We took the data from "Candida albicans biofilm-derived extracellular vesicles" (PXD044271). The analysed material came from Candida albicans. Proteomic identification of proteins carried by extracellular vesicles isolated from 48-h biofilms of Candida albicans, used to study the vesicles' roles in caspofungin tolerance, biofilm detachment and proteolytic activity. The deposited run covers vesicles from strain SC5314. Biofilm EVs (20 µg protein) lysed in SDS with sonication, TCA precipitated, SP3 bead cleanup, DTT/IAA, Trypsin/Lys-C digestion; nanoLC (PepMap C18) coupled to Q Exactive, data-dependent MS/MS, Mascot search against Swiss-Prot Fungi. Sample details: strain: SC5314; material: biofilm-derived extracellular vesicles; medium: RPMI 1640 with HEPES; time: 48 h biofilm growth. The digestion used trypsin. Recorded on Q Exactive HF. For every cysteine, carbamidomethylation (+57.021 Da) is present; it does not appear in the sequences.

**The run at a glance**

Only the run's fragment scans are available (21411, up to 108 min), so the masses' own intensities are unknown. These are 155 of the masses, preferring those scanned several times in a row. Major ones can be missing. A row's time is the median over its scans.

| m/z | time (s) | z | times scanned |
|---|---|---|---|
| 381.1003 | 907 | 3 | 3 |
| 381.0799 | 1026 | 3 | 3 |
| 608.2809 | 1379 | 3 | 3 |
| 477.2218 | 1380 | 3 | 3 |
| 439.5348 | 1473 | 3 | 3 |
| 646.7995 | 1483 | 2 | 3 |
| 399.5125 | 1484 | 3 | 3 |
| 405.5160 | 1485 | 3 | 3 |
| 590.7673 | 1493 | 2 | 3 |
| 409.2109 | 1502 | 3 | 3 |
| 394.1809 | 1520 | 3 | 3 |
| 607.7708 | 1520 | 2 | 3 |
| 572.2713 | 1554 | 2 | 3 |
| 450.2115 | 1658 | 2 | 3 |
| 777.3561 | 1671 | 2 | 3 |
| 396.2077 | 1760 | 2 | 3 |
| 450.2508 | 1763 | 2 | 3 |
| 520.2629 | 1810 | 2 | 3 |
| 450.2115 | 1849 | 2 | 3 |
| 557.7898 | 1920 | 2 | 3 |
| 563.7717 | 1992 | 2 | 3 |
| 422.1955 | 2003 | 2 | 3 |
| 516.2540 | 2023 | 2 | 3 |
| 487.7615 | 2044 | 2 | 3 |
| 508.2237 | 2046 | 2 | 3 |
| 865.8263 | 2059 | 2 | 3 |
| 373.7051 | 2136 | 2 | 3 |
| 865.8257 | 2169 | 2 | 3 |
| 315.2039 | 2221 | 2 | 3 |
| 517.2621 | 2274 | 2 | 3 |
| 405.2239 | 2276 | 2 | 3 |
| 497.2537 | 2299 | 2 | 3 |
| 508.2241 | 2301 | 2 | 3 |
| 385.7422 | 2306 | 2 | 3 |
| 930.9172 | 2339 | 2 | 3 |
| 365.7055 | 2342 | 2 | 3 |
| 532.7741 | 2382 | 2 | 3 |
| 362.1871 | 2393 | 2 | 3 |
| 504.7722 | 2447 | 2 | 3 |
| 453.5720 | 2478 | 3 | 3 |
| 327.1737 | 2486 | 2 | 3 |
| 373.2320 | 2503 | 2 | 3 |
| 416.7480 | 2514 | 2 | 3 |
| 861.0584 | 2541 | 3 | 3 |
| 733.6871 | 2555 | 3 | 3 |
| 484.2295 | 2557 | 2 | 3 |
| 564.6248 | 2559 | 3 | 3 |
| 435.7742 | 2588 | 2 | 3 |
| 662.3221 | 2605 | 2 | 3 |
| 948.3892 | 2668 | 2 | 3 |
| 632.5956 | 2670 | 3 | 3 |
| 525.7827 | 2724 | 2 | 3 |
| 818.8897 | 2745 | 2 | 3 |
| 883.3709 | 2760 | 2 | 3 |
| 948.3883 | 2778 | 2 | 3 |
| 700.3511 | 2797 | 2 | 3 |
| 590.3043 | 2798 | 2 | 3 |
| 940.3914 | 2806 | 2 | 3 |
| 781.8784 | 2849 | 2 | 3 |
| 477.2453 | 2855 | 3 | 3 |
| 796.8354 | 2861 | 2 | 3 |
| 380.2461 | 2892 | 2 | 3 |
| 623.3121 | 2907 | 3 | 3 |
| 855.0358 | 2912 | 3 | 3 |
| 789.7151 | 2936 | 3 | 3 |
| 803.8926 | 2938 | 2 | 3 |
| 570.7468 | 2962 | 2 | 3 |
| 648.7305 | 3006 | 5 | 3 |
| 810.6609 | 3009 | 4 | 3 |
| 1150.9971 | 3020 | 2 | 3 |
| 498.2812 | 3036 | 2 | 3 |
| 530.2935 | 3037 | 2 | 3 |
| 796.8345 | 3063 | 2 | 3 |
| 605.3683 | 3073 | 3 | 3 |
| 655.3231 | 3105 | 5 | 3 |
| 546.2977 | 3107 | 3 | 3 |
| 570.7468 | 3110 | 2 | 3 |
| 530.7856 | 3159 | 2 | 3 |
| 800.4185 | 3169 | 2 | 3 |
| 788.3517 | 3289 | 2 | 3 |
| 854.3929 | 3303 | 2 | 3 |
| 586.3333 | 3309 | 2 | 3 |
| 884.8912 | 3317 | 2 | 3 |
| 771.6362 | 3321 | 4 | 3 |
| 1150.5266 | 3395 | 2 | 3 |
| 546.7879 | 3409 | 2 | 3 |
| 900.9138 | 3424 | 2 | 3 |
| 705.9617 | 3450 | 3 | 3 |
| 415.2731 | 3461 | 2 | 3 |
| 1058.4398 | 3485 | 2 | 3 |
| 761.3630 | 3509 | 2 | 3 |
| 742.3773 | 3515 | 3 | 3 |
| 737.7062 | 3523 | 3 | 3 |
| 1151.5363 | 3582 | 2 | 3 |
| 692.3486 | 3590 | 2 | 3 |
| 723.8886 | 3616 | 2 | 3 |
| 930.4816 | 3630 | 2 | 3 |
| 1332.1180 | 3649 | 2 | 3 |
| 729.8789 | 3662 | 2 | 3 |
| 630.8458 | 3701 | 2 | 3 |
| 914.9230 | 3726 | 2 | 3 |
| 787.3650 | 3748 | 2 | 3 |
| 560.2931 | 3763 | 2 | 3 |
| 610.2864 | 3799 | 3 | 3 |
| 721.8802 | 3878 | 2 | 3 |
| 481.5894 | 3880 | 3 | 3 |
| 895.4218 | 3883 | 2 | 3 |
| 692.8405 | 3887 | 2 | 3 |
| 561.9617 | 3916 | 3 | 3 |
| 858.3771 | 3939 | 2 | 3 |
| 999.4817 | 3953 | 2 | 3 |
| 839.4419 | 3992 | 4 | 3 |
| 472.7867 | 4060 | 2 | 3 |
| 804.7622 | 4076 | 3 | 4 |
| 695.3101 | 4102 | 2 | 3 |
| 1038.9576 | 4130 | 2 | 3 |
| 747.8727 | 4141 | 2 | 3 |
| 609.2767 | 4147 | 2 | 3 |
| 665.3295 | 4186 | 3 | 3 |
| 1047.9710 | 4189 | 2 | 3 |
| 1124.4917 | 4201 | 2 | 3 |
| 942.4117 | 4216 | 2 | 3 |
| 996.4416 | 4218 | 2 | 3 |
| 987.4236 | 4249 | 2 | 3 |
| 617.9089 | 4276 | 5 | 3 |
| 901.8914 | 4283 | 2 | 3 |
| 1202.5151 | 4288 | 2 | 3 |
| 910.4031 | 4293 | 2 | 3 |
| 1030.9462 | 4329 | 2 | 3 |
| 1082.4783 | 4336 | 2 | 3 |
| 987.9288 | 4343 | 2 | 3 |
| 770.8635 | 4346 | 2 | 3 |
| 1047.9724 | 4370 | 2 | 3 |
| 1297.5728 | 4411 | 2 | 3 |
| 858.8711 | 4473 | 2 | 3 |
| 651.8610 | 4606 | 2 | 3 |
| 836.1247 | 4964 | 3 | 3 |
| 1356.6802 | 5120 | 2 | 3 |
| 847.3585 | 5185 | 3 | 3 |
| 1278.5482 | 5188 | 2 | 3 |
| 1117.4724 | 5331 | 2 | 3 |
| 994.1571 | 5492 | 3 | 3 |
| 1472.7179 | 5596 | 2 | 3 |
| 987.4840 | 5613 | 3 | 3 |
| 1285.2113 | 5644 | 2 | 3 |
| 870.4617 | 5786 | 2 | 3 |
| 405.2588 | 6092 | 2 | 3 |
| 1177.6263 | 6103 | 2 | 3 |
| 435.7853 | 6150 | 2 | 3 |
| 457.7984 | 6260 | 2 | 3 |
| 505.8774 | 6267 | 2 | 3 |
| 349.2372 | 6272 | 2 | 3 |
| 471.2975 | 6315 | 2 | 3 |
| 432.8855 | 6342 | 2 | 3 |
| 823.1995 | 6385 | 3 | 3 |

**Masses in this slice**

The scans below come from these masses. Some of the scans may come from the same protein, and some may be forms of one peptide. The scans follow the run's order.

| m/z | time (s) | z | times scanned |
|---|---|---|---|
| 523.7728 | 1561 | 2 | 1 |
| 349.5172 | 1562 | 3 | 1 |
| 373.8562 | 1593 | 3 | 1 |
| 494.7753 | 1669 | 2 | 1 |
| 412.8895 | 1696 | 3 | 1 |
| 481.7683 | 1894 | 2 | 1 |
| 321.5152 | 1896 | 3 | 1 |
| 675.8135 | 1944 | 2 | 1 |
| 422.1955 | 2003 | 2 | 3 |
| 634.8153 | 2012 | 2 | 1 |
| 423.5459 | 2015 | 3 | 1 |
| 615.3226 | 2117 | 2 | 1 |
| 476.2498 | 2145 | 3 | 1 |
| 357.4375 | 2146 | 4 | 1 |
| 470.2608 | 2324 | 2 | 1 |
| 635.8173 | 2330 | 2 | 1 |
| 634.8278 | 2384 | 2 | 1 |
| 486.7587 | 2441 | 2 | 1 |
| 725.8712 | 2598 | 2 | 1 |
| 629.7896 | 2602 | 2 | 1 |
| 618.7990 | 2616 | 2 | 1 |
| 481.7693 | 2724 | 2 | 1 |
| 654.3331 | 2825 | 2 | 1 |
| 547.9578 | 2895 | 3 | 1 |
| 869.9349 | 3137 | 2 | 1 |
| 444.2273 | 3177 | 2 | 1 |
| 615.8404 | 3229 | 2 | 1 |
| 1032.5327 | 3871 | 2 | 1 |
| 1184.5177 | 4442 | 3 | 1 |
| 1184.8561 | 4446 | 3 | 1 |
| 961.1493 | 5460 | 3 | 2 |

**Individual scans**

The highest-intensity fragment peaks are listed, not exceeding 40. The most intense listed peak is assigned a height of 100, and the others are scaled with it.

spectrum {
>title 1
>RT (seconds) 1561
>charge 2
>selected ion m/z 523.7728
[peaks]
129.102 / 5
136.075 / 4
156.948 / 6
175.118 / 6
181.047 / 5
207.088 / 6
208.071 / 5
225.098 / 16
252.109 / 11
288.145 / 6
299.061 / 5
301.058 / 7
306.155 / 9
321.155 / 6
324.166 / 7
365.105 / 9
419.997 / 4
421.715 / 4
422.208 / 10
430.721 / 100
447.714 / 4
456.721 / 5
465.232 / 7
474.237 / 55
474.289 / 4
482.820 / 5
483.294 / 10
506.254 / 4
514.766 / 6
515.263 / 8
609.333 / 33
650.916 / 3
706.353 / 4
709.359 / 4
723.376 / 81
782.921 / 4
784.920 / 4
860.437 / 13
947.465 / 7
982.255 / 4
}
Top candidate: VSHNSAIYR (almost certain)
Fragment assignments: {"y1+ +R": 175.12, "y5+": 609.33, "y6+ +N": 723.38, "y7+ +H": 860.44, "y7++": 430.72, "y8+ +S": 947.47, "y8++": 474.24, "b3+ +VSH": 324.17, "b7+": 709.36, "y2-NH3+": 321.16, "y6-NH3+": 706.35, "y7-H2O++": 421.72, "y7-NH3++": 422.21, "y8-H2O++": 465.23, "b3-H2O+": 306.16, "precursor-H2O++": 514.77, "precursor-NH3++": 515.26, "SH-H2O internal": 207.09, "SH internal": 225.10, "HN internal": 252.11, "immonium Y": 136.08}

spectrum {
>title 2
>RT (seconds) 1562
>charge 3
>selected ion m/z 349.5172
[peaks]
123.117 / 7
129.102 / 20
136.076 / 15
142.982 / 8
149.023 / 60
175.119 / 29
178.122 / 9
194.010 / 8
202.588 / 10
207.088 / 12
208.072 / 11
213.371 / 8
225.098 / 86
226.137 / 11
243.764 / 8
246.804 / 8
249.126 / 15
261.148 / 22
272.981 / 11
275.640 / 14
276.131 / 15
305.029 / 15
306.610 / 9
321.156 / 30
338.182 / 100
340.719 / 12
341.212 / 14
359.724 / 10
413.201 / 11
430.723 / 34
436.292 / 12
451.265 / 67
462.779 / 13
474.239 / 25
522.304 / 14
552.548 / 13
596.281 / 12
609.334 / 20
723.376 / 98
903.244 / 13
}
The same neutral mass as scan 1, in a different charge state and at about the same time. Recurring here: scan 1's y1+, y5+, y6+, y7++ and y8++.
Top candidate: VSHNSAIYR (almost certain)
Fragment assignments: {"y1+ +R": 175.12, "y2+ +Y": 338.18, "y3+ +I": 451.27, "y3++": 226.14, "y4+ +A": 522.30, "y5+ +S": 609.33, "y6+ +N": 723.38, "y7++ +H": 430.72, "y8++ +S": 474.24, "b6+": 596.28, "y2-NH3+": 321.16, "SH-H2O internal": 207.09, "SH internal": 225.10, "immonium Y": 136.08}

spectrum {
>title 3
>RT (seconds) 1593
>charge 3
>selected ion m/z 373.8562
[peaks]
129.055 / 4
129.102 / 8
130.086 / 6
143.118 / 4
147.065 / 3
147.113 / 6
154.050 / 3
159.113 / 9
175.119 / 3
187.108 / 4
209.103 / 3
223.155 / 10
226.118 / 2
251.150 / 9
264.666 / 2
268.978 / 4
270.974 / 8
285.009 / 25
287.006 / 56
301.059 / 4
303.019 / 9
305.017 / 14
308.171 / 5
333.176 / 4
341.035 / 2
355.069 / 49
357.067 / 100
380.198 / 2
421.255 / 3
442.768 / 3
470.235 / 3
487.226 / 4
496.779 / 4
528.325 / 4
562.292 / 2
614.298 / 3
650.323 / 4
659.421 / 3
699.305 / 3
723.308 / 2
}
Top candidate: HLGLNDHADK (highly likely)
Fragment assignments: {"y1+ +K": 147.11, "y3+ +AD": 333.18, "y4+ +H": 470.24, "y6+ +ND": 699.31, "b2+ +HL": 251.15, "b3+ +G": 308.17, "b4+ +L": 421.26, "b6+ +ND": 650.32, "b9++ +HAD": 487.23, "y1-H2O+": 129.10, "y1-NH3+": 130.09, "a2+": 223.16}

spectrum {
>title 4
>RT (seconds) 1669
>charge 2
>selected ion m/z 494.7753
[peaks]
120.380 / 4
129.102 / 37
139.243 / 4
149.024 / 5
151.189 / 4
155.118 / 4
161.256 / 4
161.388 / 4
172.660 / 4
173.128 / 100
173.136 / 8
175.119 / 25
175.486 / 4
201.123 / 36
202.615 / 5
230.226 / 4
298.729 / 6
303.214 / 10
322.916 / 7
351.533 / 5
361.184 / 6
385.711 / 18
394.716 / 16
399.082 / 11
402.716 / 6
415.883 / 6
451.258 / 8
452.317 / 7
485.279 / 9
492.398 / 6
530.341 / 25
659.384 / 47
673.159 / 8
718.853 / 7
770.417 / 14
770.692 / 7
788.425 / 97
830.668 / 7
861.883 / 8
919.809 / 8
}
Top candidate: SLEEQVKR (highly likely)
Fragment assignments: {"y1+ +R": 175.12, "y2+ +K": 303.21, "y4+ +QV": 530.34, "y5+ +E": 659.38, "y6+ +E": 788.43, "y6++": 394.72, "y7++ +L": 451.26, "b2+ +SL": 201.12, "y6-H2O+": 770.42, "y6-H2O++": 385.71, "a2+": 173.13}

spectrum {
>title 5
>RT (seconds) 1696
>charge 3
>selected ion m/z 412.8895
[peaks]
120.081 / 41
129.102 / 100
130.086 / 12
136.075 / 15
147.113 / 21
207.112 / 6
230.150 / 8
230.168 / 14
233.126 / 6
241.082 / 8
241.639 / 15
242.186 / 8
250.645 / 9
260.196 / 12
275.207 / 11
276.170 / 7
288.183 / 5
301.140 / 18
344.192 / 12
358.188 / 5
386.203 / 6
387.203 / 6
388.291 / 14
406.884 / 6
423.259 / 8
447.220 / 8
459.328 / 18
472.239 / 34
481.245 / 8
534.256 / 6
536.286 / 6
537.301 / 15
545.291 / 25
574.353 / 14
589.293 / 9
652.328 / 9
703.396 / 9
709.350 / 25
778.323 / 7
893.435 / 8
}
Top candidate: FKEEEDALKK (highly likely)
Fragment assignments: {"y1+ +K": 147.11, "y2+ +K": 275.21, "y3+ +L": 388.29, "y4+ +A": 459.33, "y4++": 230.17, "y5+ +D": 574.35, "y6+ +E": 703.40, "y8++ +EE": 481.25, "y9++ +K": 545.29, "b2+ +FK": 276.17, "b4+ +EE": 534.26, "b6+ +ED": 778.32, "y1-H2O+": 129.10, "y1-NH3+": 130.09, "y8-H2O++": 472.24, "y9-H2O++": 536.29, "b3-H2O+": 387.20, "precursor-H2O+++": 406.88, "LK internal": 242.19, "immonium F": 120.08}
Probably co-isolated: TKNPSGDGGYLK/3 at m/z 412.88, with b2+ 230.15, y2+ 260.20, b3+ 344.19, y3+ 423.26, y5+ 537.30, y6+ 652.33, y7+ 709.35, y9+ 893.44

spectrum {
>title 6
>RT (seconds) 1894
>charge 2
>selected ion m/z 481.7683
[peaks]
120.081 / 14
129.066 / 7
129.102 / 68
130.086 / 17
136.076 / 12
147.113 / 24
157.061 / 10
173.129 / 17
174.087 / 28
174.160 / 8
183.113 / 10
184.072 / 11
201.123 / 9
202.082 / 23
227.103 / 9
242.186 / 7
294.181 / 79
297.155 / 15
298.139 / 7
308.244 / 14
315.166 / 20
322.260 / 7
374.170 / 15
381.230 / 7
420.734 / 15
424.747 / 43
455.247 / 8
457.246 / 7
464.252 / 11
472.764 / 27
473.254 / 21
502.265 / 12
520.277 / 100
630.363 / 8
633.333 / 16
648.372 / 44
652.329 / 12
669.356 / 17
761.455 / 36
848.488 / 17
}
Top candidate: NSLKPEFK (almost certain)
Fragment assignments: {"y1+ +K": 147.11, "y2+ +F": 294.18, "y4+ +PE": 520.28, "y5+ +K": 648.37, "y6+ +L": 761.46, "y6++": 381.23, "y7+ +S": 848.49, "y7++": 424.75, "b2+ +NS": 202.08, "b3+ +L": 315.17, "b6+ +KPE": 669.36, "y1-H2O+": 129.10, "y1-NH3+": 130.09, "y4-H2O+": 502.27, "y5-H2O+": 630.36, "b2-H2O+": 184.07, "b3-H2O+": 297.16, "b3-NH3+": 298.14, "b6-NH3+": 652.33, "a2+": 174.09, "precursor-H2O++": 472.76, "precursor-NH3++": 473.25, "SL-CO internal": 173.13, "SL-H2O internal": 183.11, "SL internal": 201.12, "PE internal": 227.10, "LK internal": 242.19, "PEF internal": 374.17, "immonium F": 120.08}

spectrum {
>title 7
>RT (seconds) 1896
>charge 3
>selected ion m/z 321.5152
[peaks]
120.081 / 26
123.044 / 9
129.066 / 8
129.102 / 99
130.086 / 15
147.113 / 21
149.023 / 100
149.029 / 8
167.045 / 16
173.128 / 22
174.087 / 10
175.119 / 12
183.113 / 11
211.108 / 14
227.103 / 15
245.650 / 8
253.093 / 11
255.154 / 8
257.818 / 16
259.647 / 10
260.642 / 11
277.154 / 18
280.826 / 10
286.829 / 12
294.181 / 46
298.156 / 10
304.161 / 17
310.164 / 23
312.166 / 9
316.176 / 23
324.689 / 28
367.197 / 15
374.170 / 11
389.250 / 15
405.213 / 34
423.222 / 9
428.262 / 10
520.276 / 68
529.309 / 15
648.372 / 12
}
Same neutral mass as scan 6, in a different charge state and at about the same time. Shared peaks include that scan's y1+, y2+, y4+ and y5+.
Top candidate: NSLKPEFK (almost certain)
Fragment assignments: {"y1+ +K": 147.11, "y2+ +F": 294.18, "y3+ +E": 423.22, "y4+ +P": 520.28, "y4++": 260.64, "y5+ +K": 648.37, "y5++": 324.69, "y1-H2O+": 129.10, "y1-NH3+": 130.09, "y2-NH3+": 277.15, "y3-H2O+": 405.21, "y5-NH3++": 316.18, "a2+": 174.09, "PEF internal": 374.17, "immonium F": 120.08}

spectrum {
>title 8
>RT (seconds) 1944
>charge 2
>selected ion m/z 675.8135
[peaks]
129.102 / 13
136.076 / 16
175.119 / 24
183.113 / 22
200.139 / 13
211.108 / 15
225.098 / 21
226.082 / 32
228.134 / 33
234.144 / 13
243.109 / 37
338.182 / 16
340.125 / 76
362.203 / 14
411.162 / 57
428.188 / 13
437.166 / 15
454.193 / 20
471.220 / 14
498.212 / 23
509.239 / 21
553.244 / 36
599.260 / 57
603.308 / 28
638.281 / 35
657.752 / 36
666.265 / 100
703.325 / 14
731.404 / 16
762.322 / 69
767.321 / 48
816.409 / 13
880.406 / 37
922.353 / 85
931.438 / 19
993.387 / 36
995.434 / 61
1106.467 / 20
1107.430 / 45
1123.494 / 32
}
Top candidate: LNQDLEEM(+15.99)QSK (almost certain)
Fragment assignments: {"y2+ +SK": 234.14, "y3+ +Q": 362.20, "y4+ +M(+15.99)": 509.24, "y5+ +E": 638.28, "y6+ +E": 767.32, "y7+ +L": 880.41, "y8+ +D": 995.43, "y9+ +Q": 1123.49, "b2+ +LN": 228.13, "b4+ +QD": 471.22, "y1-H2O+": 129.10, "y6-CH4SO+": 703.33, "y7-CH4SO+": 816.41, "y8-CH4SO+": 931.44, "y9-NH3+": 1106.47, "y9-H2O++": 553.24, "b2-NH3+": 211.11, "b3-H2O+": 338.18, "b4-NH3+": 454.19, "a2+": 200.14}

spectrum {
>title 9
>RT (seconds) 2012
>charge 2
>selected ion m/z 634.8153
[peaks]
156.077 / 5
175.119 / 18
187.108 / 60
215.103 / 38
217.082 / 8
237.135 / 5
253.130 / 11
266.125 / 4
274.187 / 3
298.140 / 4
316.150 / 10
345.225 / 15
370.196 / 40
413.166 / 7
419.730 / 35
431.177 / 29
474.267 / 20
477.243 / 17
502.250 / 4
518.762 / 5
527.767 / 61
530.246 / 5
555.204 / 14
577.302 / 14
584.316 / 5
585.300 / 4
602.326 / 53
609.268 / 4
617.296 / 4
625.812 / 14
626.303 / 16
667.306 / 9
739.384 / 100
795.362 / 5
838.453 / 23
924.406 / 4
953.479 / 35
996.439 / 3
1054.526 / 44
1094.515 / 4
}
Top candidate: DVTDVHQEAVR (almost certain)
Fragment assignments: {"y1+ +R": 175.12, "y2+ +V": 274.19, "y3+ +A": 345.23, "y4+ +E": 474.27, "y5+ +Q": 602.33, "y6+ +H": 739.38, "y6++": 370.20, "y7+ +V": 838.45, "y7++": 419.73, "y8+ +D": 953.48, "y8++": 477.24, "y9+ +T": 1054.53, "y9++": 527.77, "y10++ +V": 577.30, "b2+ +DV": 215.10, "b3+ +T": 316.15, "b4+ +D": 431.18, "b5+ +V": 530.25, "b6+ +H": 667.31, "b7+ +Q": 795.36, "b8+ +E": 924.41, "b10+ +AV": 1094.52, "y5-H2O+": 584.32, "y5-NH3+": 585.30, "y9-H2O++": 518.76, "b3-H2O+": 298.14, "b4-H2O+": 413.17, "a2+": 187.11, "a5+": 502.25, "precursor-H2O++": 625.81, "precursor-NH3++": 626.30, "TD internal": 217.08, "VH internal": 237.14, "HQ internal": 266.13}

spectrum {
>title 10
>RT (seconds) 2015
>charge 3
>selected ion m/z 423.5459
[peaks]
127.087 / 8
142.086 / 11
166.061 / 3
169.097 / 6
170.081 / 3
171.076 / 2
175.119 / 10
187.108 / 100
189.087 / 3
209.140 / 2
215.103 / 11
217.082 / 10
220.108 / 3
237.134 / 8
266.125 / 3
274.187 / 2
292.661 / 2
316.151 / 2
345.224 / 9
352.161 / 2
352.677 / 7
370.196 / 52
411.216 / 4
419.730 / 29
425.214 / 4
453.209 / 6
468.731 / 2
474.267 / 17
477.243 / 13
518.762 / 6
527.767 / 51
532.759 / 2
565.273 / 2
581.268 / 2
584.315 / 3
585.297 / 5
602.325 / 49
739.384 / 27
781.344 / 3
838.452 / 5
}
Same neutral mass as scan 9, at another charge and at about the same time. The peaks in common include scan 9's y4+, y5+, y6+, y6++, y7+, y7++, y8++ and y9++.
Top candidate: DVTDVHQEAVR (almost certain)
Fragment assignments: {"y1+ +R": 175.12, "y2+ +V": 274.19, "y3+ +A": 345.22, "y4+ +E": 474.27, "y5+ +Q": 602.33, "y6+ +H": 739.38, "y6++": 370.20, "y7+ +V": 838.45, "y7++": 419.73, "y8++ +D": 477.24, "y9++ +T": 527.77, "b2+ +DV": 215.10, "b3+ +T": 316.15, "y5-H2O+": 584.32, "y5-NH3+": 585.30, "y5-H2O++": 292.66, "y7-NH3++": 411.22, "y8-NH3++": 468.73, "y9-H2O++": 518.76, "a2+": 187.11, "TD-CO internal": 189.09, "VH-CO internal": 209.14, "TD internal": 217.08, "VH internal": 237.13, "HQ internal": 266.13, "DVH internal": 352.16, "TDVH internal": 453.21}

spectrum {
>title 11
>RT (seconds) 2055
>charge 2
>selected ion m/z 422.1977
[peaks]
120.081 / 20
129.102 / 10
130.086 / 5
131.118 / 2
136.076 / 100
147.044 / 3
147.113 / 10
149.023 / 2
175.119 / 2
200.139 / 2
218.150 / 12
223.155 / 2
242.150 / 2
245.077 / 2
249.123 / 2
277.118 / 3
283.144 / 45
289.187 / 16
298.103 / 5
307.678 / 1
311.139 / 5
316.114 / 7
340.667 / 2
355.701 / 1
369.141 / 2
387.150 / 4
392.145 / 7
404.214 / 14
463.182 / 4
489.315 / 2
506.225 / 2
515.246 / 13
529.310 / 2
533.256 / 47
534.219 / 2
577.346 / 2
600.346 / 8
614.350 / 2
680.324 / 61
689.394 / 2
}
Top candidate: YFEDAAK (almost certain)
Fragment assignments: {"y1+ +K": 147.11, "y2+ +A": 218.15, "y3+ +A": 289.19, "y4+ +D": 404.21, "y5+ +E": 533.26, "y6+ +F": 680.32, "y6++": 340.67, "b2+ +YF": 311.14, "y1-H2O+": 129.10, "y1-NH3+": 130.09, "y2-H2O+": 200.14, "y5-H2O+": 515.25, "a2+": 283.14, "ED internal": 245.08, "FE-CO internal": 249.12, "FE internal": 277.12, "EDA-H2O internal": 298.10, "EDA internal": 316.11, "EDAA internal": 387.15, "FED internal": 392.15, "FEDA internal": 463.18, "immonium F": 120.08, "immonium Y": 136.08}

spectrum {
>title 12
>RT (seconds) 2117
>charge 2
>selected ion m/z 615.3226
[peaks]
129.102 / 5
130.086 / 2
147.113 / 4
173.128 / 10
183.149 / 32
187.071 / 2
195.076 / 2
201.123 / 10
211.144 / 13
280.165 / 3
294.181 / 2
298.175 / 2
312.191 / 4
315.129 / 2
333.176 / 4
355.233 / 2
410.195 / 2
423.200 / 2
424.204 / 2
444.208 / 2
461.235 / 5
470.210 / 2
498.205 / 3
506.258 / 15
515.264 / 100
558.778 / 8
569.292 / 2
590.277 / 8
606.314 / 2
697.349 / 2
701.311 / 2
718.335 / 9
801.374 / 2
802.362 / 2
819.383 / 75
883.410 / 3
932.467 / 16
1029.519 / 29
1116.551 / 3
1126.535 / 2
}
Top candidate: LSPITQEQGEK (almost certain)
Fragment assignments: {"y1+ +K": 147.11, "y3+ +GE": 333.18, "y4+ +Q": 461.24, "y5+ +E": 590.28, "y6+ +Q": 718.34, "y7+ +T": 819.38, "y7++": 410.20, "y8+ +I": 932.47, "y9+ +P": 1029.52, "y9++": 515.26, "y10+ +S": 1116.55, "y10++": 558.78, "b2+ +LS": 201.12, "b3+ +P": 298.18, "y1-H2O+": 129.10, "y1-NH3+": 130.09, "y4-NH3+": 444.21, "y6-NH3+": 701.31, "y7-H2O+": 801.37, "y7-NH3+": 802.36, "y9-H2O++": 506.26, "b3-H2O+": 280.17, "a2+": 173.13, "precursor-H2O++": 606.31, "PI-CO internal": 183.15, "GE internal": 187.07, "PI internal": 211.14, "PIT-H2O internal": 294.18, "PIT internal": 312.19, "EQG internal": 315.13, "PITQE internal": 569.29, "PITQEQ internal": 697.35}

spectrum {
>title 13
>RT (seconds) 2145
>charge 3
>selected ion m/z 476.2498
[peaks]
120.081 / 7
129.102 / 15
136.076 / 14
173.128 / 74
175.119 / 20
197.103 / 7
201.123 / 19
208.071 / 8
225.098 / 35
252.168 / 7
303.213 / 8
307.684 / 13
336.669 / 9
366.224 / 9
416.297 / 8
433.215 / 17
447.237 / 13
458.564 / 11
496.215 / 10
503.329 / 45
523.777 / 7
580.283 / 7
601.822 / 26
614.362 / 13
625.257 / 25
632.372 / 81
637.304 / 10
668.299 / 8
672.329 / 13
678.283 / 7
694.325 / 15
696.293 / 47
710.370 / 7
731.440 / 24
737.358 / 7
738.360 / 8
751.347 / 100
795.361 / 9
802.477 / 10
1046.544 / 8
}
Top candidate: SHGVDEAVESLKR (almost certain)
Fragment assignments: {"y1+ +R": 175.12, "y2+ +K": 303.21, "y3+ +L": 416.30, "y4+ +S": 503.33, "y4++": 252.17, "y5+ +E": 632.37, "y6+ +V": 731.44, "y6++": 366.22, "y7+ +A": 802.48, "y9+ +DE": 1046.54, "y9++": 523.78, "y11++ +GV": 601.82, "y12+++ +H": 447.24, "b2+ +SH": 225.10, "b5+ +GVD": 496.22, "b6+ +E": 625.26, "b7+ +A": 696.29, "b8+ +V": 795.36, "y5-H2O+": 614.36, "y5-H2O++": 307.68, "b7-H2O+": 678.28, "a2+": 197.10, "a7+": 668.30, "SL-CO internal": 173.13, "SL internal": 201.12}

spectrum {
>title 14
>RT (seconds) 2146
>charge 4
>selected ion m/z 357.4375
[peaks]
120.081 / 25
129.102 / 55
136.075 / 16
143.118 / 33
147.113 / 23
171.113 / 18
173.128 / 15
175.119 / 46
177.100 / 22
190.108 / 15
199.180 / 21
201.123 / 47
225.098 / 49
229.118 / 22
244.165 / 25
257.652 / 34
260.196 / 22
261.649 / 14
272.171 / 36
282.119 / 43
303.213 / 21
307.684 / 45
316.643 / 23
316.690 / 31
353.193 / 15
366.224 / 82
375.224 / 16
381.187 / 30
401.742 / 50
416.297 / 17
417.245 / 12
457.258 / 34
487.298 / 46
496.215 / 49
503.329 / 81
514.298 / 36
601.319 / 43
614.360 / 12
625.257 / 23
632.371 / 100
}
Same neutral mass as scan 13, at another charge and at about the same time. Shared peaks include scan 13's b5+, b6+, y1+, y2+, y3+, y4+, y5+ and y6++.
Top candidate: SHGVDEAVESLKR (almost certain)
Fragment assignments: {"y1+ +R": 175.12, "y2+ +K": 303.21, "y3+ +L": 416.30, "y4+ +S": 503.33, "y5+ +E": 632.37, "y5++": 316.69, "y6++ +V": 366.22, "y7++ +A": 401.74, "b2+ +SH": 225.10, "b3+ +G": 282.12, "b4+ +V": 381.19, "b5+ +D": 496.22, "b6+ +E": 625.26, "y5-H2O+": 614.36, "y5-H2O++": 307.68, "y8-H2O++": 457.26, "a4+": 353.19, "AV-CO internal": 143.12, "AV internal": 171.11, "SL-CO internal": 173.13, "SL internal": 201.12, "VE internal": 229.12}

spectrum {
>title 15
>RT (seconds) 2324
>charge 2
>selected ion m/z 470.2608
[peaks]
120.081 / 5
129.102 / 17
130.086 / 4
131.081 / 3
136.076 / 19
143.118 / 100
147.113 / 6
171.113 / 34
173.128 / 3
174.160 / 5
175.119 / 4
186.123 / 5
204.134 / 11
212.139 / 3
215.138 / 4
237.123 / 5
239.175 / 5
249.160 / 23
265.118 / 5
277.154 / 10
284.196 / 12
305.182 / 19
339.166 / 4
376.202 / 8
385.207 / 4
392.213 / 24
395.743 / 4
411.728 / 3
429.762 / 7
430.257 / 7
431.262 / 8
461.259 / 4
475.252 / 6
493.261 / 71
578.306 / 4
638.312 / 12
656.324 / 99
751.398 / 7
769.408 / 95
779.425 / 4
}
Top candidate: GILYTSTGK (almost certain)
Fragment assignments: {"y1+ +K": 147.11, "y2+ +G": 204.13, "y3+ +T": 305.18, "y4+ +S": 392.21, "y5+ +T": 493.26, "y6+ +Y": 656.32, "y7+ +L": 769.41, "y7++": 385.21, "b2+ +GI": 171.11, "b3+ +L": 284.20, "y1-H2O+": 129.10, "y1-NH3+": 130.09, "y2-H2O+": 186.12, "y5-H2O+": 475.25, "y6-H2O+": 638.31, "y7-H2O+": 751.40, "y7-H2O++": 376.20, "a2+": 143.12, "precursor-H2O++": 461.26, "YT-CO internal": 237.12, "LY-CO internal": 249.16, "YT internal": 265.12, "LY internal": 277.15, "immonium Y": 136.08}

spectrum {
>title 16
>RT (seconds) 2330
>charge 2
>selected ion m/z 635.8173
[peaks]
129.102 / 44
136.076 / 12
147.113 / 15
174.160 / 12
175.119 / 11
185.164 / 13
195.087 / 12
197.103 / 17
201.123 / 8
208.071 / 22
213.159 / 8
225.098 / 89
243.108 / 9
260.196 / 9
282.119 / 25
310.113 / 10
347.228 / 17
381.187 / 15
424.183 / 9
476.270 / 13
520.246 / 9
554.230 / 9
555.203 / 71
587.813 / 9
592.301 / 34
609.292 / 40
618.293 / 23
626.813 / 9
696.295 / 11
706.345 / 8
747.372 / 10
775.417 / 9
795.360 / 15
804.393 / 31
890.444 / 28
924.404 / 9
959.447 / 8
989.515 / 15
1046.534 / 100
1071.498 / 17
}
Compared with scan 14, this peptide measures about 156.10 Da lighter. Recurring here: that scan's b2+, b3+ and b4+. Moved by the same mass: scan 14's y2+ to 147.11 (y1+ here), y3+ to 260.20 (y2+ here), y4+ to 347.23 (y3+ here), y5+ to 476.27 (y4+ here).
Top candidate: SHGVDEAVESLK (almost certain)
Fragment assignments: {"y1+ +K": 147.11, "y2+ +L": 260.20, "y3+ +S": 347.23, "y4+ +E": 476.27, "y7+ +EAV": 775.42, "y8+ +D": 890.44, "y9+ +V": 989.52, "y10+ +G": 1046.53, "y11++ +H": 592.30, "b2+ +SH": 225.10, "b3+ +G": 282.12, "b4+ +V": 381.19, "b7+ +DEA": 696.30, "b8+ +V": 795.36, "b9+ +E": 924.40, "y1-H2O+": 129.10, "a2+": 197.10, "precursor-H2O++": 626.81, "HG internal": 195.09, "SL internal": 201.12}

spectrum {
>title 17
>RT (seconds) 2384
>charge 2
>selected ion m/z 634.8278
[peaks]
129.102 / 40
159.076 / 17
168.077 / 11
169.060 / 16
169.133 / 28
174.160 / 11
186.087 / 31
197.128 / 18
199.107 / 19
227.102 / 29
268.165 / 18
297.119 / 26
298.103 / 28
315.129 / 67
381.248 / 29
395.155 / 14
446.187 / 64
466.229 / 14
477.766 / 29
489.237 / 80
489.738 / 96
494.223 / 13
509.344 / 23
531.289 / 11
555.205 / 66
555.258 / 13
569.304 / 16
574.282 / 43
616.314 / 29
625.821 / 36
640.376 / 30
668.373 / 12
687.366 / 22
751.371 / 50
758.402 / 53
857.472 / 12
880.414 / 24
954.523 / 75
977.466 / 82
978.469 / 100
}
Top candidate: QGEPVALKPTDN (almost certain)
Fragment assignments: {"y4+": 446.19, "y5+ +K": 574.28, "y6+ +L": 687.37, "y7+ +A": 758.40, "y8+ +V": 857.47, "y9+ +P": 954.52, "y9++": 477.77, "b2+ +QG": 186.09, "b3+ +E": 315.13, "b2-H2O+": 168.08, "b2-NH3+": 169.06, "b3-H2O+": 297.12, "b3-NH3+": 298.10, "b4-NH3+": 395.16, "b5-NH3+": 494.22, "precursor-H2O++": 625.82, "PVA internal": 268.17, "PVAL internal": 381.25, "PVALK internal": 509.34}
Probably co-isolated: SAMPEGYVQER/2 at m/z 633.79, with b2+ 159.08, y4+ 531.29, y6+ 751.37, y7+ 880.41, y8+ 977.47

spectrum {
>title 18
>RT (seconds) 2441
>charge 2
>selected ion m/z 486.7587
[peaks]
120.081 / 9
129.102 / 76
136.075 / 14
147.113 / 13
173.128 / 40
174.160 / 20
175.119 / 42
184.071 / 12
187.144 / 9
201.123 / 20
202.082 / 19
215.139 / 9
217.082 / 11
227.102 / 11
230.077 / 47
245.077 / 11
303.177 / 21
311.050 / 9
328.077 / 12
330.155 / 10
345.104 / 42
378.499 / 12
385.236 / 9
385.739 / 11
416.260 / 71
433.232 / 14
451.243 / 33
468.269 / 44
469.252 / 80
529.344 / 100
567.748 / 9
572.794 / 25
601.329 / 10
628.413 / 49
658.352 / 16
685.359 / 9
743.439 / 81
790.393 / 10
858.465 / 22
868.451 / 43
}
Top candidate: NDDVILQR (almost certain)
Fragment assignments: {"y1+ +R": 175.12, "y2+ +Q": 303.18, "y3+ +L": 416.26, "y4+ +I": 529.34, "y5+ +V": 628.41, "y6+ +D": 743.44, "y7+ +D": 858.47, "b2+ +ND": 230.08, "b3+ +D": 345.10, "b3-NH3+": 328.08, "a2+": 202.08}

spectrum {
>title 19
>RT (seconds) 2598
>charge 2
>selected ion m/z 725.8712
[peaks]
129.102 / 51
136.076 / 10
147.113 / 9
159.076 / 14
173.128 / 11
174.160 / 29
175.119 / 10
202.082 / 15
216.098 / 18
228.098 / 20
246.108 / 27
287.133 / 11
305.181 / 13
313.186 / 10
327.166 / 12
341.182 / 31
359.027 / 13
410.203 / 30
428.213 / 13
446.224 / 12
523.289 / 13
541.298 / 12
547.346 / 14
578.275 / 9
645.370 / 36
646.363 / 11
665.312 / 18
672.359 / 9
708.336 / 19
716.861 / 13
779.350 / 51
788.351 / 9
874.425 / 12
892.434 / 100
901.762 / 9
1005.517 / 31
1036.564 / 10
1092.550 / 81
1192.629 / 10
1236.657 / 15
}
Top candidate: TGSISIINSSGEASK (almost certain)
Fragment assignments: {"y1+ +K": 147.11, "y3+ +AS": 305.18, "y6+ +SGE": 578.28, "y7+ +S": 665.31, "y8+ +N": 779.35, "y9+ +I": 892.43, "y10+ +I": 1005.52, "y11+ +S": 1092.55, "b2+ +TG": 159.08, "b3+ +S": 246.11, "b5+ +IS": 446.22, "y1-H2O+": 129.10, "y9-H2O+": 874.43, "b3-H2O+": 228.10, "b4-H2O+": 341.18, "b5-H2O+": 428.21, "b6-H2O+": 541.30, "precursor-H2O++": 716.86, "NS internal": 202.08}

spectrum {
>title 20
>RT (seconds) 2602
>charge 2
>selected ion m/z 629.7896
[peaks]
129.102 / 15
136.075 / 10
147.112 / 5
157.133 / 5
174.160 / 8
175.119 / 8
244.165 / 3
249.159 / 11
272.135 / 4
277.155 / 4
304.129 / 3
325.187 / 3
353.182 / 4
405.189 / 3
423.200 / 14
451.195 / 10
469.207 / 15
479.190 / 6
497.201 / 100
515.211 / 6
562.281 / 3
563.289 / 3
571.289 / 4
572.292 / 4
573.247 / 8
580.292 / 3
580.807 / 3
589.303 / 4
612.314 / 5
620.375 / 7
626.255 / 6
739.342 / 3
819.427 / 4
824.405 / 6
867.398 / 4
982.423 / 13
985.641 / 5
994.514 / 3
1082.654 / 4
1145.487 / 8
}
Top candidate: IYDQLPECAK + a sodium ion in place of a proton (+21.982 Da) (site open) (highly likely)
Fragment assignments: {"y1+ +K": 147.11, "y5+": 626.26, "y6+ +L": 739.34, "y7+ +Q": 867.40, "y8+ +D": 982.42, "y9+ +Y": 1145.49, "y9++": 573.25, "b2+ +IY": 277.16, "y1-H2O+": 129.10, "a2+": 249.16, "immonium Y": 136.08}

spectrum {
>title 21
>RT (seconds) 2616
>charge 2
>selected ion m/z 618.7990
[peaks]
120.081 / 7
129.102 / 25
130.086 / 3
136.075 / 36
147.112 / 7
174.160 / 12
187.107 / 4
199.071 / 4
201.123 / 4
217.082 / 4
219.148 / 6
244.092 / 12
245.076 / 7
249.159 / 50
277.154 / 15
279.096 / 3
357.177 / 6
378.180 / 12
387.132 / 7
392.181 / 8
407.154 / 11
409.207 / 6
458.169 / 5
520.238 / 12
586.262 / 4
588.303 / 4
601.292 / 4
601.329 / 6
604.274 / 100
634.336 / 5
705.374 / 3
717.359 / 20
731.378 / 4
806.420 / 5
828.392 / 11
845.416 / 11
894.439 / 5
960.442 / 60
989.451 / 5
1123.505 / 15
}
Top candidate: IYDQLPECAK (about even); alternatively LYDQLPECAK (about even)
The I/L forms fit the peaks equally well.
Fragment assignments, assuming the first: {"y1+ +K": 147.11, "y3+ +CA": 378.18, "y5+ +PE": 604.27, "y6+ +L": 717.36, "y7+ +Q": 845.42, "y8+ +D": 960.44, "y9+ +Y": 1123.51, "b2+ +IY": 277.15, "b3+ +D": 392.18, "b4+ +Q": 520.24, "y1-H2O+": 129.10, "y1-NH3+": 130.09, "y2-NH3+": 201.12, "y5-H2O+": 586.26, "y7-NH3+": 828.39, "a2+": 249.16, "DQ internal": 244.09, "YD internal": 279.10, "DQL internal": 357.18, "PEC internal": 387.13, "YDQ internal": 407.15, "PECA internal": 458.17, "immonium Y": 136.08}

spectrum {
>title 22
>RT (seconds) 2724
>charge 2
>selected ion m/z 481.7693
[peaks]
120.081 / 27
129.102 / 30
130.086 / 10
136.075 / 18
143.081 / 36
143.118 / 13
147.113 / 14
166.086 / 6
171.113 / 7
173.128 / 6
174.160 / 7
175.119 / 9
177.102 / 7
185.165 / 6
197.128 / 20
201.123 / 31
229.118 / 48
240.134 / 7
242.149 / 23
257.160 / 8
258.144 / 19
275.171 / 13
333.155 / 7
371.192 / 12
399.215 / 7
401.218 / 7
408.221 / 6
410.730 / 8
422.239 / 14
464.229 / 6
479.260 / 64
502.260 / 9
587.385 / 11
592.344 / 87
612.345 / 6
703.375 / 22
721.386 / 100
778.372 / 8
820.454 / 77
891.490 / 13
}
Top candidate: AAVELGFQK (almost certain)
Fragment assignments: {"y1+ +K": 147.11, "y2+ +Q": 275.17, "y3+ +F": 422.24, "y4+ +G": 479.26, "y4++": 240.13, "y5+ +L": 592.34, "y6+ +E": 721.39, "y7+ +V": 820.45, "y7++": 410.73, "y8+ +A": 891.49, "b2+ +AA": 143.08, "b3+ +V": 242.15, "b4+ +E": 371.19, "y1-H2O+": 129.10, "y1-NH3+": 130.09, "y2-H2O+": 257.16, "y2-NH3+": 258.14, "y6-H2O+": 703.38, "AV-CO internal": 143.12, "AV internal": 171.11, "VE-CO internal": 201.12, "VE internal": 229.12, "GFQ internal": 333.16, "immonium F": 120.08}

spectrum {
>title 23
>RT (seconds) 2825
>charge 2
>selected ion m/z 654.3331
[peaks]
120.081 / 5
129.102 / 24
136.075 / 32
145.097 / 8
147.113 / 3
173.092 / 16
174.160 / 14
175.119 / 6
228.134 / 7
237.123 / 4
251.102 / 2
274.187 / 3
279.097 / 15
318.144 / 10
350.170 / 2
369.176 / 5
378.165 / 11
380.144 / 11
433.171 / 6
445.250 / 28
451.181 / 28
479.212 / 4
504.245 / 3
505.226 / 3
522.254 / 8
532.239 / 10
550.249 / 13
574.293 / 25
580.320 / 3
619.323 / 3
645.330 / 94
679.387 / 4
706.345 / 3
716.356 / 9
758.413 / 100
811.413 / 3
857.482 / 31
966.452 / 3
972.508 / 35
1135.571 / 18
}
Top candidate: ATYDVIAEGNVR (almost certain)
Fragment assignments: {"y1+ +R": 175.12, "y2+ +V": 274.19, "y4+ +GN": 445.25, "y5+ +E": 574.29, "y6+ +A": 645.33, "y7+ +I": 758.41, "y8+ +V": 857.48, "y9+ +D": 972.51, "y10+ +Y": 1135.57, "b2+ +AT": 173.09, "b4+ +YD": 451.18, "b5+ +V": 550.25, "b3-H2O+": 318.14, "b4-H2O+": 433.17, "b5-H2O+": 532.24, "b7-H2O+": 716.36, "a2+": 145.10, "a5+": 522.25, "YD-CO internal": 251.10, "YD internal": 279.10, "YDV internal": 378.17, "TYD internal": 380.14, "TYDV internal": 479.21, "immonium Y": 136.08}

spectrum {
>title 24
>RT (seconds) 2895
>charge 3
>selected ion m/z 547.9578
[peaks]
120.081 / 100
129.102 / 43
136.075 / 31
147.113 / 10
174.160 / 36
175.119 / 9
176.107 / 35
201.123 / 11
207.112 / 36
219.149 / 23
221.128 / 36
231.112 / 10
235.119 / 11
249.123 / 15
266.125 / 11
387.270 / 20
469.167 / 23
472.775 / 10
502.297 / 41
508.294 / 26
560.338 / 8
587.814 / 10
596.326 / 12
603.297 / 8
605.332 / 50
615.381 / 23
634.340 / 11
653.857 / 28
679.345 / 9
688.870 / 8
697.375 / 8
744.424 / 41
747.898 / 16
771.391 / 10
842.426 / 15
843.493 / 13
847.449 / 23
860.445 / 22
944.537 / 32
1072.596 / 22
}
Top candidate: FTSPHQTVEIDIVR (almost certain)
Fragment assignments: {"y1+ +R": 175.12, "y3+ +IV": 387.27, "y4+ +D": 502.30, "y5+ +I": 615.38, "y6+ +E": 744.42, "y7+ +V": 843.49, "y8+ +T": 944.54, "y8++": 472.78, "y9+ +Q": 1072.60, "y10++ +H": 605.33, "y11++ +P": 653.86, "y12++ +S": 697.38, "y13++ +T": 747.90, "b2+ +FT": 249.12, "y10-H2O++": 596.33, "b2-H2O+": 231.11, "a2+": 221.13, "TV internal": 201.12, "PH internal": 235.12, "HQ internal": 266.13, "immonium F": 120.08}

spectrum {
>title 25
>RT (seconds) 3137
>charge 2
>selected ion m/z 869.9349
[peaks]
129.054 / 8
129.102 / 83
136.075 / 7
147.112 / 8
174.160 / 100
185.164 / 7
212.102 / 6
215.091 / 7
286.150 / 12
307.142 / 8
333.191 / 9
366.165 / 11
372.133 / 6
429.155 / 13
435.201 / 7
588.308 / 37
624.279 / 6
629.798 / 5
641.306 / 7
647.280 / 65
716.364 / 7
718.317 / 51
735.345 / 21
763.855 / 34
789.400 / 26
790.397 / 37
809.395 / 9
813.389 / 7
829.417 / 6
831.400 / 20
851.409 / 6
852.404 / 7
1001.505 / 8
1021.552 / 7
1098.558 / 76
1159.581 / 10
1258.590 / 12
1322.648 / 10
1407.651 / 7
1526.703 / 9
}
Top candidate: LVGPNCPGLIAPDQCK (almost certain)
Fragment assignments: {"y1+ +K": 147.11, "y2+ +C": 307.14, "y3+ +Q": 435.20, "y5+ +PD": 647.28, "y6+ +A": 718.32, "y7+ +I": 831.40, "y9+ +GL": 1001.51, "y10+ +P": 1098.56, "y11+ +C": 1258.59, "y11++": 629.80, "y13++ +PN": 735.35, "y14+ +G": 1526.70, "y14++": 763.86, "y15++ +V": 813.39, "b6+": 641.31, "b10+": 1021.55, "y1-H2O+": 129.10, "b6-NH3+": 624.28, "a2+": 185.16, "PN internal": 212.10, "PNC internal": 372.13, "GPNC internal": 429.16}

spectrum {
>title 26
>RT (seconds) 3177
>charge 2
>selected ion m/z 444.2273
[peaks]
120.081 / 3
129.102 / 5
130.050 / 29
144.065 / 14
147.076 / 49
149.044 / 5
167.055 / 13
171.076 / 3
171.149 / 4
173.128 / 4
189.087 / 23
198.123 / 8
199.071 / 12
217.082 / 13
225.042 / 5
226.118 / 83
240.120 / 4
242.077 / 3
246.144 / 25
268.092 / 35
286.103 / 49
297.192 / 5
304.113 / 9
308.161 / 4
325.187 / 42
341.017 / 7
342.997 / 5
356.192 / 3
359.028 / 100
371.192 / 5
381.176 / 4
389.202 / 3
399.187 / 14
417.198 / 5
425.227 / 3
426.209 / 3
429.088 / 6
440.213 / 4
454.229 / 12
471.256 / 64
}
Top candidate: DTSIPQVQ (almost certain)
Fragment assignments: {"y1+ +Q": 147.08, "y2+ +V": 246.14, "y4+ +PQ": 471.26, "b2+ +DT": 217.08, "b3+ +S": 304.11, "b4+ +I": 417.20, "y1-NH3+": 130.05, "y3-H2O+": 356.19, "y4-NH3+": 454.23, "b2-H2O+": 199.07, "b3-H2O+": 286.10, "b4-H2O+": 399.19, "a2+": 189.09, "a4+": 389.20, "PQ-CO internal": 198.12, "PQ internal": 226.12, "PQV internal": 325.19}

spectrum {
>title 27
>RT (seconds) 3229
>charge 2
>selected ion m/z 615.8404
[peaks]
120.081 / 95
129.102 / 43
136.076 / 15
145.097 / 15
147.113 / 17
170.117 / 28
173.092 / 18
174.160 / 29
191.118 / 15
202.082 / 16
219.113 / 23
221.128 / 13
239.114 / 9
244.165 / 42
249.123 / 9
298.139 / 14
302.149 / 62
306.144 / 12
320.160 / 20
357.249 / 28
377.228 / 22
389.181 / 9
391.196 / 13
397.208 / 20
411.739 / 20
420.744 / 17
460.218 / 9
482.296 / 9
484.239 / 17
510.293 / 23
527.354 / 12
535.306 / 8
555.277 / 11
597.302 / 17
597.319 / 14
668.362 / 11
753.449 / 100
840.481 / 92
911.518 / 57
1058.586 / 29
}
Top candidate: ATFASPEAVLPK (almost certain)
Fragment assignments: {"y1+ +K": 147.11, "y2+ +P": 244.17, "y3+ +L": 357.25, "y5+ +AV": 527.35, "y7+ +PE": 753.45, "y7++": 377.23, "y8+ +S": 840.48, "y8++": 420.74, "y9+ +A": 911.52, "y10+ +F": 1058.59, "b2+ +AT": 173.09, "b3+ +F": 320.16, "b4+ +A": 391.20, "y1-H2O+": 129.10, "y8-H2O++": 411.74, "b3-H2O+": 302.15, "b5-H2O+": 460.22, "a2+": 145.10, "FA-CO internal": 191.12, "FA internal": 219.11, "TF-CO internal": 221.13, "TF internal": 249.12, "PEA internal": 298.14, "FAS internal": 306.14, "PEAV internal": 397.21, "PEAVL internal": 510.29, "immonium F": 120.08}

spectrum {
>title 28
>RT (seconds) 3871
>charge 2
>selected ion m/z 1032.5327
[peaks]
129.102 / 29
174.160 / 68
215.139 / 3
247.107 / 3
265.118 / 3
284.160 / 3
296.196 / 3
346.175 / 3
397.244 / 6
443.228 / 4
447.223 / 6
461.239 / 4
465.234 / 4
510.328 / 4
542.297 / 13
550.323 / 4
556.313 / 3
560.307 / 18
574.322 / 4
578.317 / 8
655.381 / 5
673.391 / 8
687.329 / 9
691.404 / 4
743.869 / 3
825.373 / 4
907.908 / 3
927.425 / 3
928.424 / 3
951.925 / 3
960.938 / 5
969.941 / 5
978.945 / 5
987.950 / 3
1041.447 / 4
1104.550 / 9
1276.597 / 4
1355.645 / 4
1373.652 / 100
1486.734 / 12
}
Top candidate: YTVTLIPGDGAGQEITDSVK (highly likely)
Fragment assignments: {"y11+": 1104.55, "y13+ +GD": 1276.60, "y14+ +P": 1373.65, "y14++": 687.33, "y15+ +I": 1486.73, "y15++": 743.87, "b2+ +YT": 265.12, "b4+ +VT": 465.23, "b5+ +L": 578.32, "b6+ +I": 691.40, "y1-H2O+": 129.10, "y14-H2O+": 1355.65, "b2-H2O+": 247.11, "b3-H2O+": 346.18, "b4-H2O+": 447.22, "b5-H2O+": 560.31, "b6-H2O+": 673.39, "a5+": 550.32, "TL internal": 215.14}

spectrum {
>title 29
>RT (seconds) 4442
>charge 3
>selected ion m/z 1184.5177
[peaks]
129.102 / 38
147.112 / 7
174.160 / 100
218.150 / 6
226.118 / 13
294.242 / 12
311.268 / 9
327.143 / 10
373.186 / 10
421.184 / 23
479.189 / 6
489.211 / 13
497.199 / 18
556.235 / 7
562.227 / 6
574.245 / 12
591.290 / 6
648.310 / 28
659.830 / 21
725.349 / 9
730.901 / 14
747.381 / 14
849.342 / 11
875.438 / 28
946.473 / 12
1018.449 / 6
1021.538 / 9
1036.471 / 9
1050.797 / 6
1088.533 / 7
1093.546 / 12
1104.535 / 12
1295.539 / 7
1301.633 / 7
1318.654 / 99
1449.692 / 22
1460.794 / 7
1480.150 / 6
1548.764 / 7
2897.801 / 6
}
Top candidate: QSTSSTPCPYWDTGCLCVMPQFAGAVGNCVAK via the M+2 peak (highly likely)
Fragment assignments: {"y1+ +K": 147.11, "y2+ +A": 218.15, "y5+ +NCV": 591.29, "y6+ +G": 648.31, "y7+ +V": 747.38, "y9+ +GA": 875.44, "y10+ +A": 946.47, "y11+ +F": 1093.55, "y13+ +PQ": 1318.65, "y13++": 659.83, "y14+ +M": 1449.69, "y14++": 725.35, "y15+ +V": 1548.76, "b8+": 849.34, "b11+ +PYW": 1295.54, "y1-H2O+": 129.10, "y13-NH3+": 1301.63, "b6-H2O+": 574.25, "PQ internal": 226.12, "PQF internal": 373.19, "PYWD internal": 562.23}

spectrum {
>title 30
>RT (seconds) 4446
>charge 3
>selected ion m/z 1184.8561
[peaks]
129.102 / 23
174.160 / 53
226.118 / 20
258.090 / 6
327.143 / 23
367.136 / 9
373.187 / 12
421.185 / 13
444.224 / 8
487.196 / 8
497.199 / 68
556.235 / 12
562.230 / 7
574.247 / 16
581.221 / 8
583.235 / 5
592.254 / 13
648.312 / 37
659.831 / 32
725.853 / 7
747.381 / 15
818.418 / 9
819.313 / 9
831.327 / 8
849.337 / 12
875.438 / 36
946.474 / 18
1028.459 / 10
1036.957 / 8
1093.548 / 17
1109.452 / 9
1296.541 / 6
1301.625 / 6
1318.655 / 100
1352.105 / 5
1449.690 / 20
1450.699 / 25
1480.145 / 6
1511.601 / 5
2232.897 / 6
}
Top candidate: QSTSSTPCPYWDTGCLCVMPQFAGAVGNCVAK via the M+3 peak (highly likely)
Fragment assignments: {"y6+": 648.31, "y7+ +V": 747.38, "y8+ +A": 818.42, "y9+ +G": 875.44, "y10+ +A": 946.47, "y11+ +F": 1093.55, "y13+ +PQ": 1318.66, "y13++": 659.83, "y14+ +M": 1449.69, "b6+": 592.25, "b8+ +PC": 849.34, "b10+ +PY": 1109.45, "b13+ +WDT": 1511.60, "y1-H2O+": 129.10, "y13-NH3+": 1301.63, "b6-H2O+": 574.25, "b8-H2O+": 831.33, "PQ internal": 226.12, "PC internal": 258.09, "LCV internal": 373.19, "PQFA internal": 444.22, "PYWD internal": 562.23, "PCPYWD internal": 819.31, "y14+ isotope": 1450.70}

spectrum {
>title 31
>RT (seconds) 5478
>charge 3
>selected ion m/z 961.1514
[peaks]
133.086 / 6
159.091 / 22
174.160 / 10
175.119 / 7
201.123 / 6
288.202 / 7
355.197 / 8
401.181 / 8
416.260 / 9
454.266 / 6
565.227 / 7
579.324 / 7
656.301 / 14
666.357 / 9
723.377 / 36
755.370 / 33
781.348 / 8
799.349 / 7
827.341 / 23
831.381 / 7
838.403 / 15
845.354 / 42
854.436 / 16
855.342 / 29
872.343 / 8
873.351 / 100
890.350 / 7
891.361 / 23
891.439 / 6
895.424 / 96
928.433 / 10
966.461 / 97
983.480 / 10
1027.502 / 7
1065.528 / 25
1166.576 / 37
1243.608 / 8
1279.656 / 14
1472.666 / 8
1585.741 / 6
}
Top candidate: unknown

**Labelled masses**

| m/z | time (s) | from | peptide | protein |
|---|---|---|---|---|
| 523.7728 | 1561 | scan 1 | VSHNSAIYR | CBR1 |
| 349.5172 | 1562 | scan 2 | VSHNSAIYR | CBR1 |
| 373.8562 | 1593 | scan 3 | HLGLNDHADK | IDH1 |
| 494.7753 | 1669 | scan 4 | SLEEQVKR | CDC12 |
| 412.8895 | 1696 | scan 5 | FKEEEDALKK | CDC12 |
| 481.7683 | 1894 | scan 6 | NSLKPEFK | Uncharacterized protein (A0A1D8PQ38) |
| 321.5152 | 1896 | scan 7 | NSLKPEFK | Uncharacterized protein (A0A1D8PQ38) |
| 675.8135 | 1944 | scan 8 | LNQDLEEM(+15.99)QSK | CDC12 |
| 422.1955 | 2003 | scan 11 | YFEDAAK | RRM domain-containing protein (A0A8H6BR90) |
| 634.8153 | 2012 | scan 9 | DVTDVHQEAVR | RRM domain-containing protein (A0A8H6BR90) |
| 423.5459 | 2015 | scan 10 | DVTDVHQEAVR | RRM domain-containing protein (A0A8H6BR90) |
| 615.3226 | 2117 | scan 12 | LSPITQEQGEK | CDC42 |
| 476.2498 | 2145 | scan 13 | SHGVDEAVESLKR | IDH1 |
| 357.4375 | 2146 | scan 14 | SHGVDEAVESLKR | IDH1 |
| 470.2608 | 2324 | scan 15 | GILYTSTGK | IDH1 |
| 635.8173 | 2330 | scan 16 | SHGVDEAVESLK | IDH1 |
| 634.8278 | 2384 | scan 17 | QGEPVALKPTDN | Uncharacterized protein (A0A1D8PQ38) |
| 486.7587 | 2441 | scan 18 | NDDVILQR | CDC42 |
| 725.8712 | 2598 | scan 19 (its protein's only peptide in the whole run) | TGSISIINSSGEASK | AAT1 (rests on one peptide) |
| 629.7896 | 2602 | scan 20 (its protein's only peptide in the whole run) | IYDQLPECAK, carrying a sodium ion in place of a proton (+21.982 Da) at an undetermined site | RBT5 (or a close relative) (rests on one peptide) |
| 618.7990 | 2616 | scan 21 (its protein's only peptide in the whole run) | IYDQLPECAK (I or L uncertain) | RBT5 (or a close relative) (rests on one peptide) |
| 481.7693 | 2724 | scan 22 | AAVELGFQK | CBR1 |
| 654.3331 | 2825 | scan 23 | ATYDVIAEGNVR | IDH1 |
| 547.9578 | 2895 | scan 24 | FTSPHQTVEIDIVR | CDC12 |
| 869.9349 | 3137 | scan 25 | LVGPNCPGLIAPDQCK | LSC1 |
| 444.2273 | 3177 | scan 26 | DTSIPQVQ | RRM domain-containing protein (A0A8H6BR90) |
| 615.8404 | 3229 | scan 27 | ATFASPEAVLPK | IDH1 |
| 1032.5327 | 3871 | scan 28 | YTVTLIPGDGAGQEITDSVK | IDH1 |
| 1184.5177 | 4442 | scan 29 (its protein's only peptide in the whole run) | QSTSSTPCPYWDTGCLCVMPQFAGAVGNCVAK via the M+2 peak | RBT5 (rests on one peptide) |
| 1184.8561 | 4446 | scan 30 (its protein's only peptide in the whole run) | QSTSSTPCPYWDTGCLCVMPQFAGAVGNCVAK via the M+3 peak | RBT5 (rests on one peptide) |
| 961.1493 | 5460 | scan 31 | unknown | - |

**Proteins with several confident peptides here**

- Scans 1, 2 and 22: 2 peptides of NADH-cytochrome b5 reductase 1 (CBR1, Q59P03). These scans cover residues 64-72 and 272-280 of its 294 residues.
- Scans 3, 13, 14, 15, 16, 23, 27 and 28: 7 peptides of Isocitrate dehydrogenase [NAD] subunit 1, mitochondrial (IDH1, A0A1D8PEM5). These scans cover residues 16-27, 33-52, 79-91, 98-106, 318-327 and 331-342 of its 364 residues.
- Scans 4, 5, 8 and 24: 4 peptides of Septin (CDC12, A0A1D8PCY5). These scans cover residues 62-75, 335-344, 371-381 and 384-391 of its 397 residues.
- Scans 6, 7 and 17: 2 peptides of Uncharacterized protein (CAALFM_C603130WA, A0A1D8PQ38). These scans cover residues 24-31 and 52-63 of its 63 residues.
- Scans 9, 10, 11 and 26: 3 peptides of RRM domain-containing protein (FOB64_006927, A0A8H6BR90). These scans cover residues 208-214, 231-241 and 267-274 of its 274 residues.
- Scans 12 and 18: 2 peptides of Cell division control protein 42 homolog (CDC42, P0CY33). These scans cover residues 121-128 and 134-144 of its 191 residues.
- Scans 20, 21, 29 and 30: 2 peptides of GPI-anchored hemophore RBT5 (RBT5, Q59UT4). These scans cover residues 47-56 and 61-92 of its 241 residues. 1 of the peptides could also come from a close relative.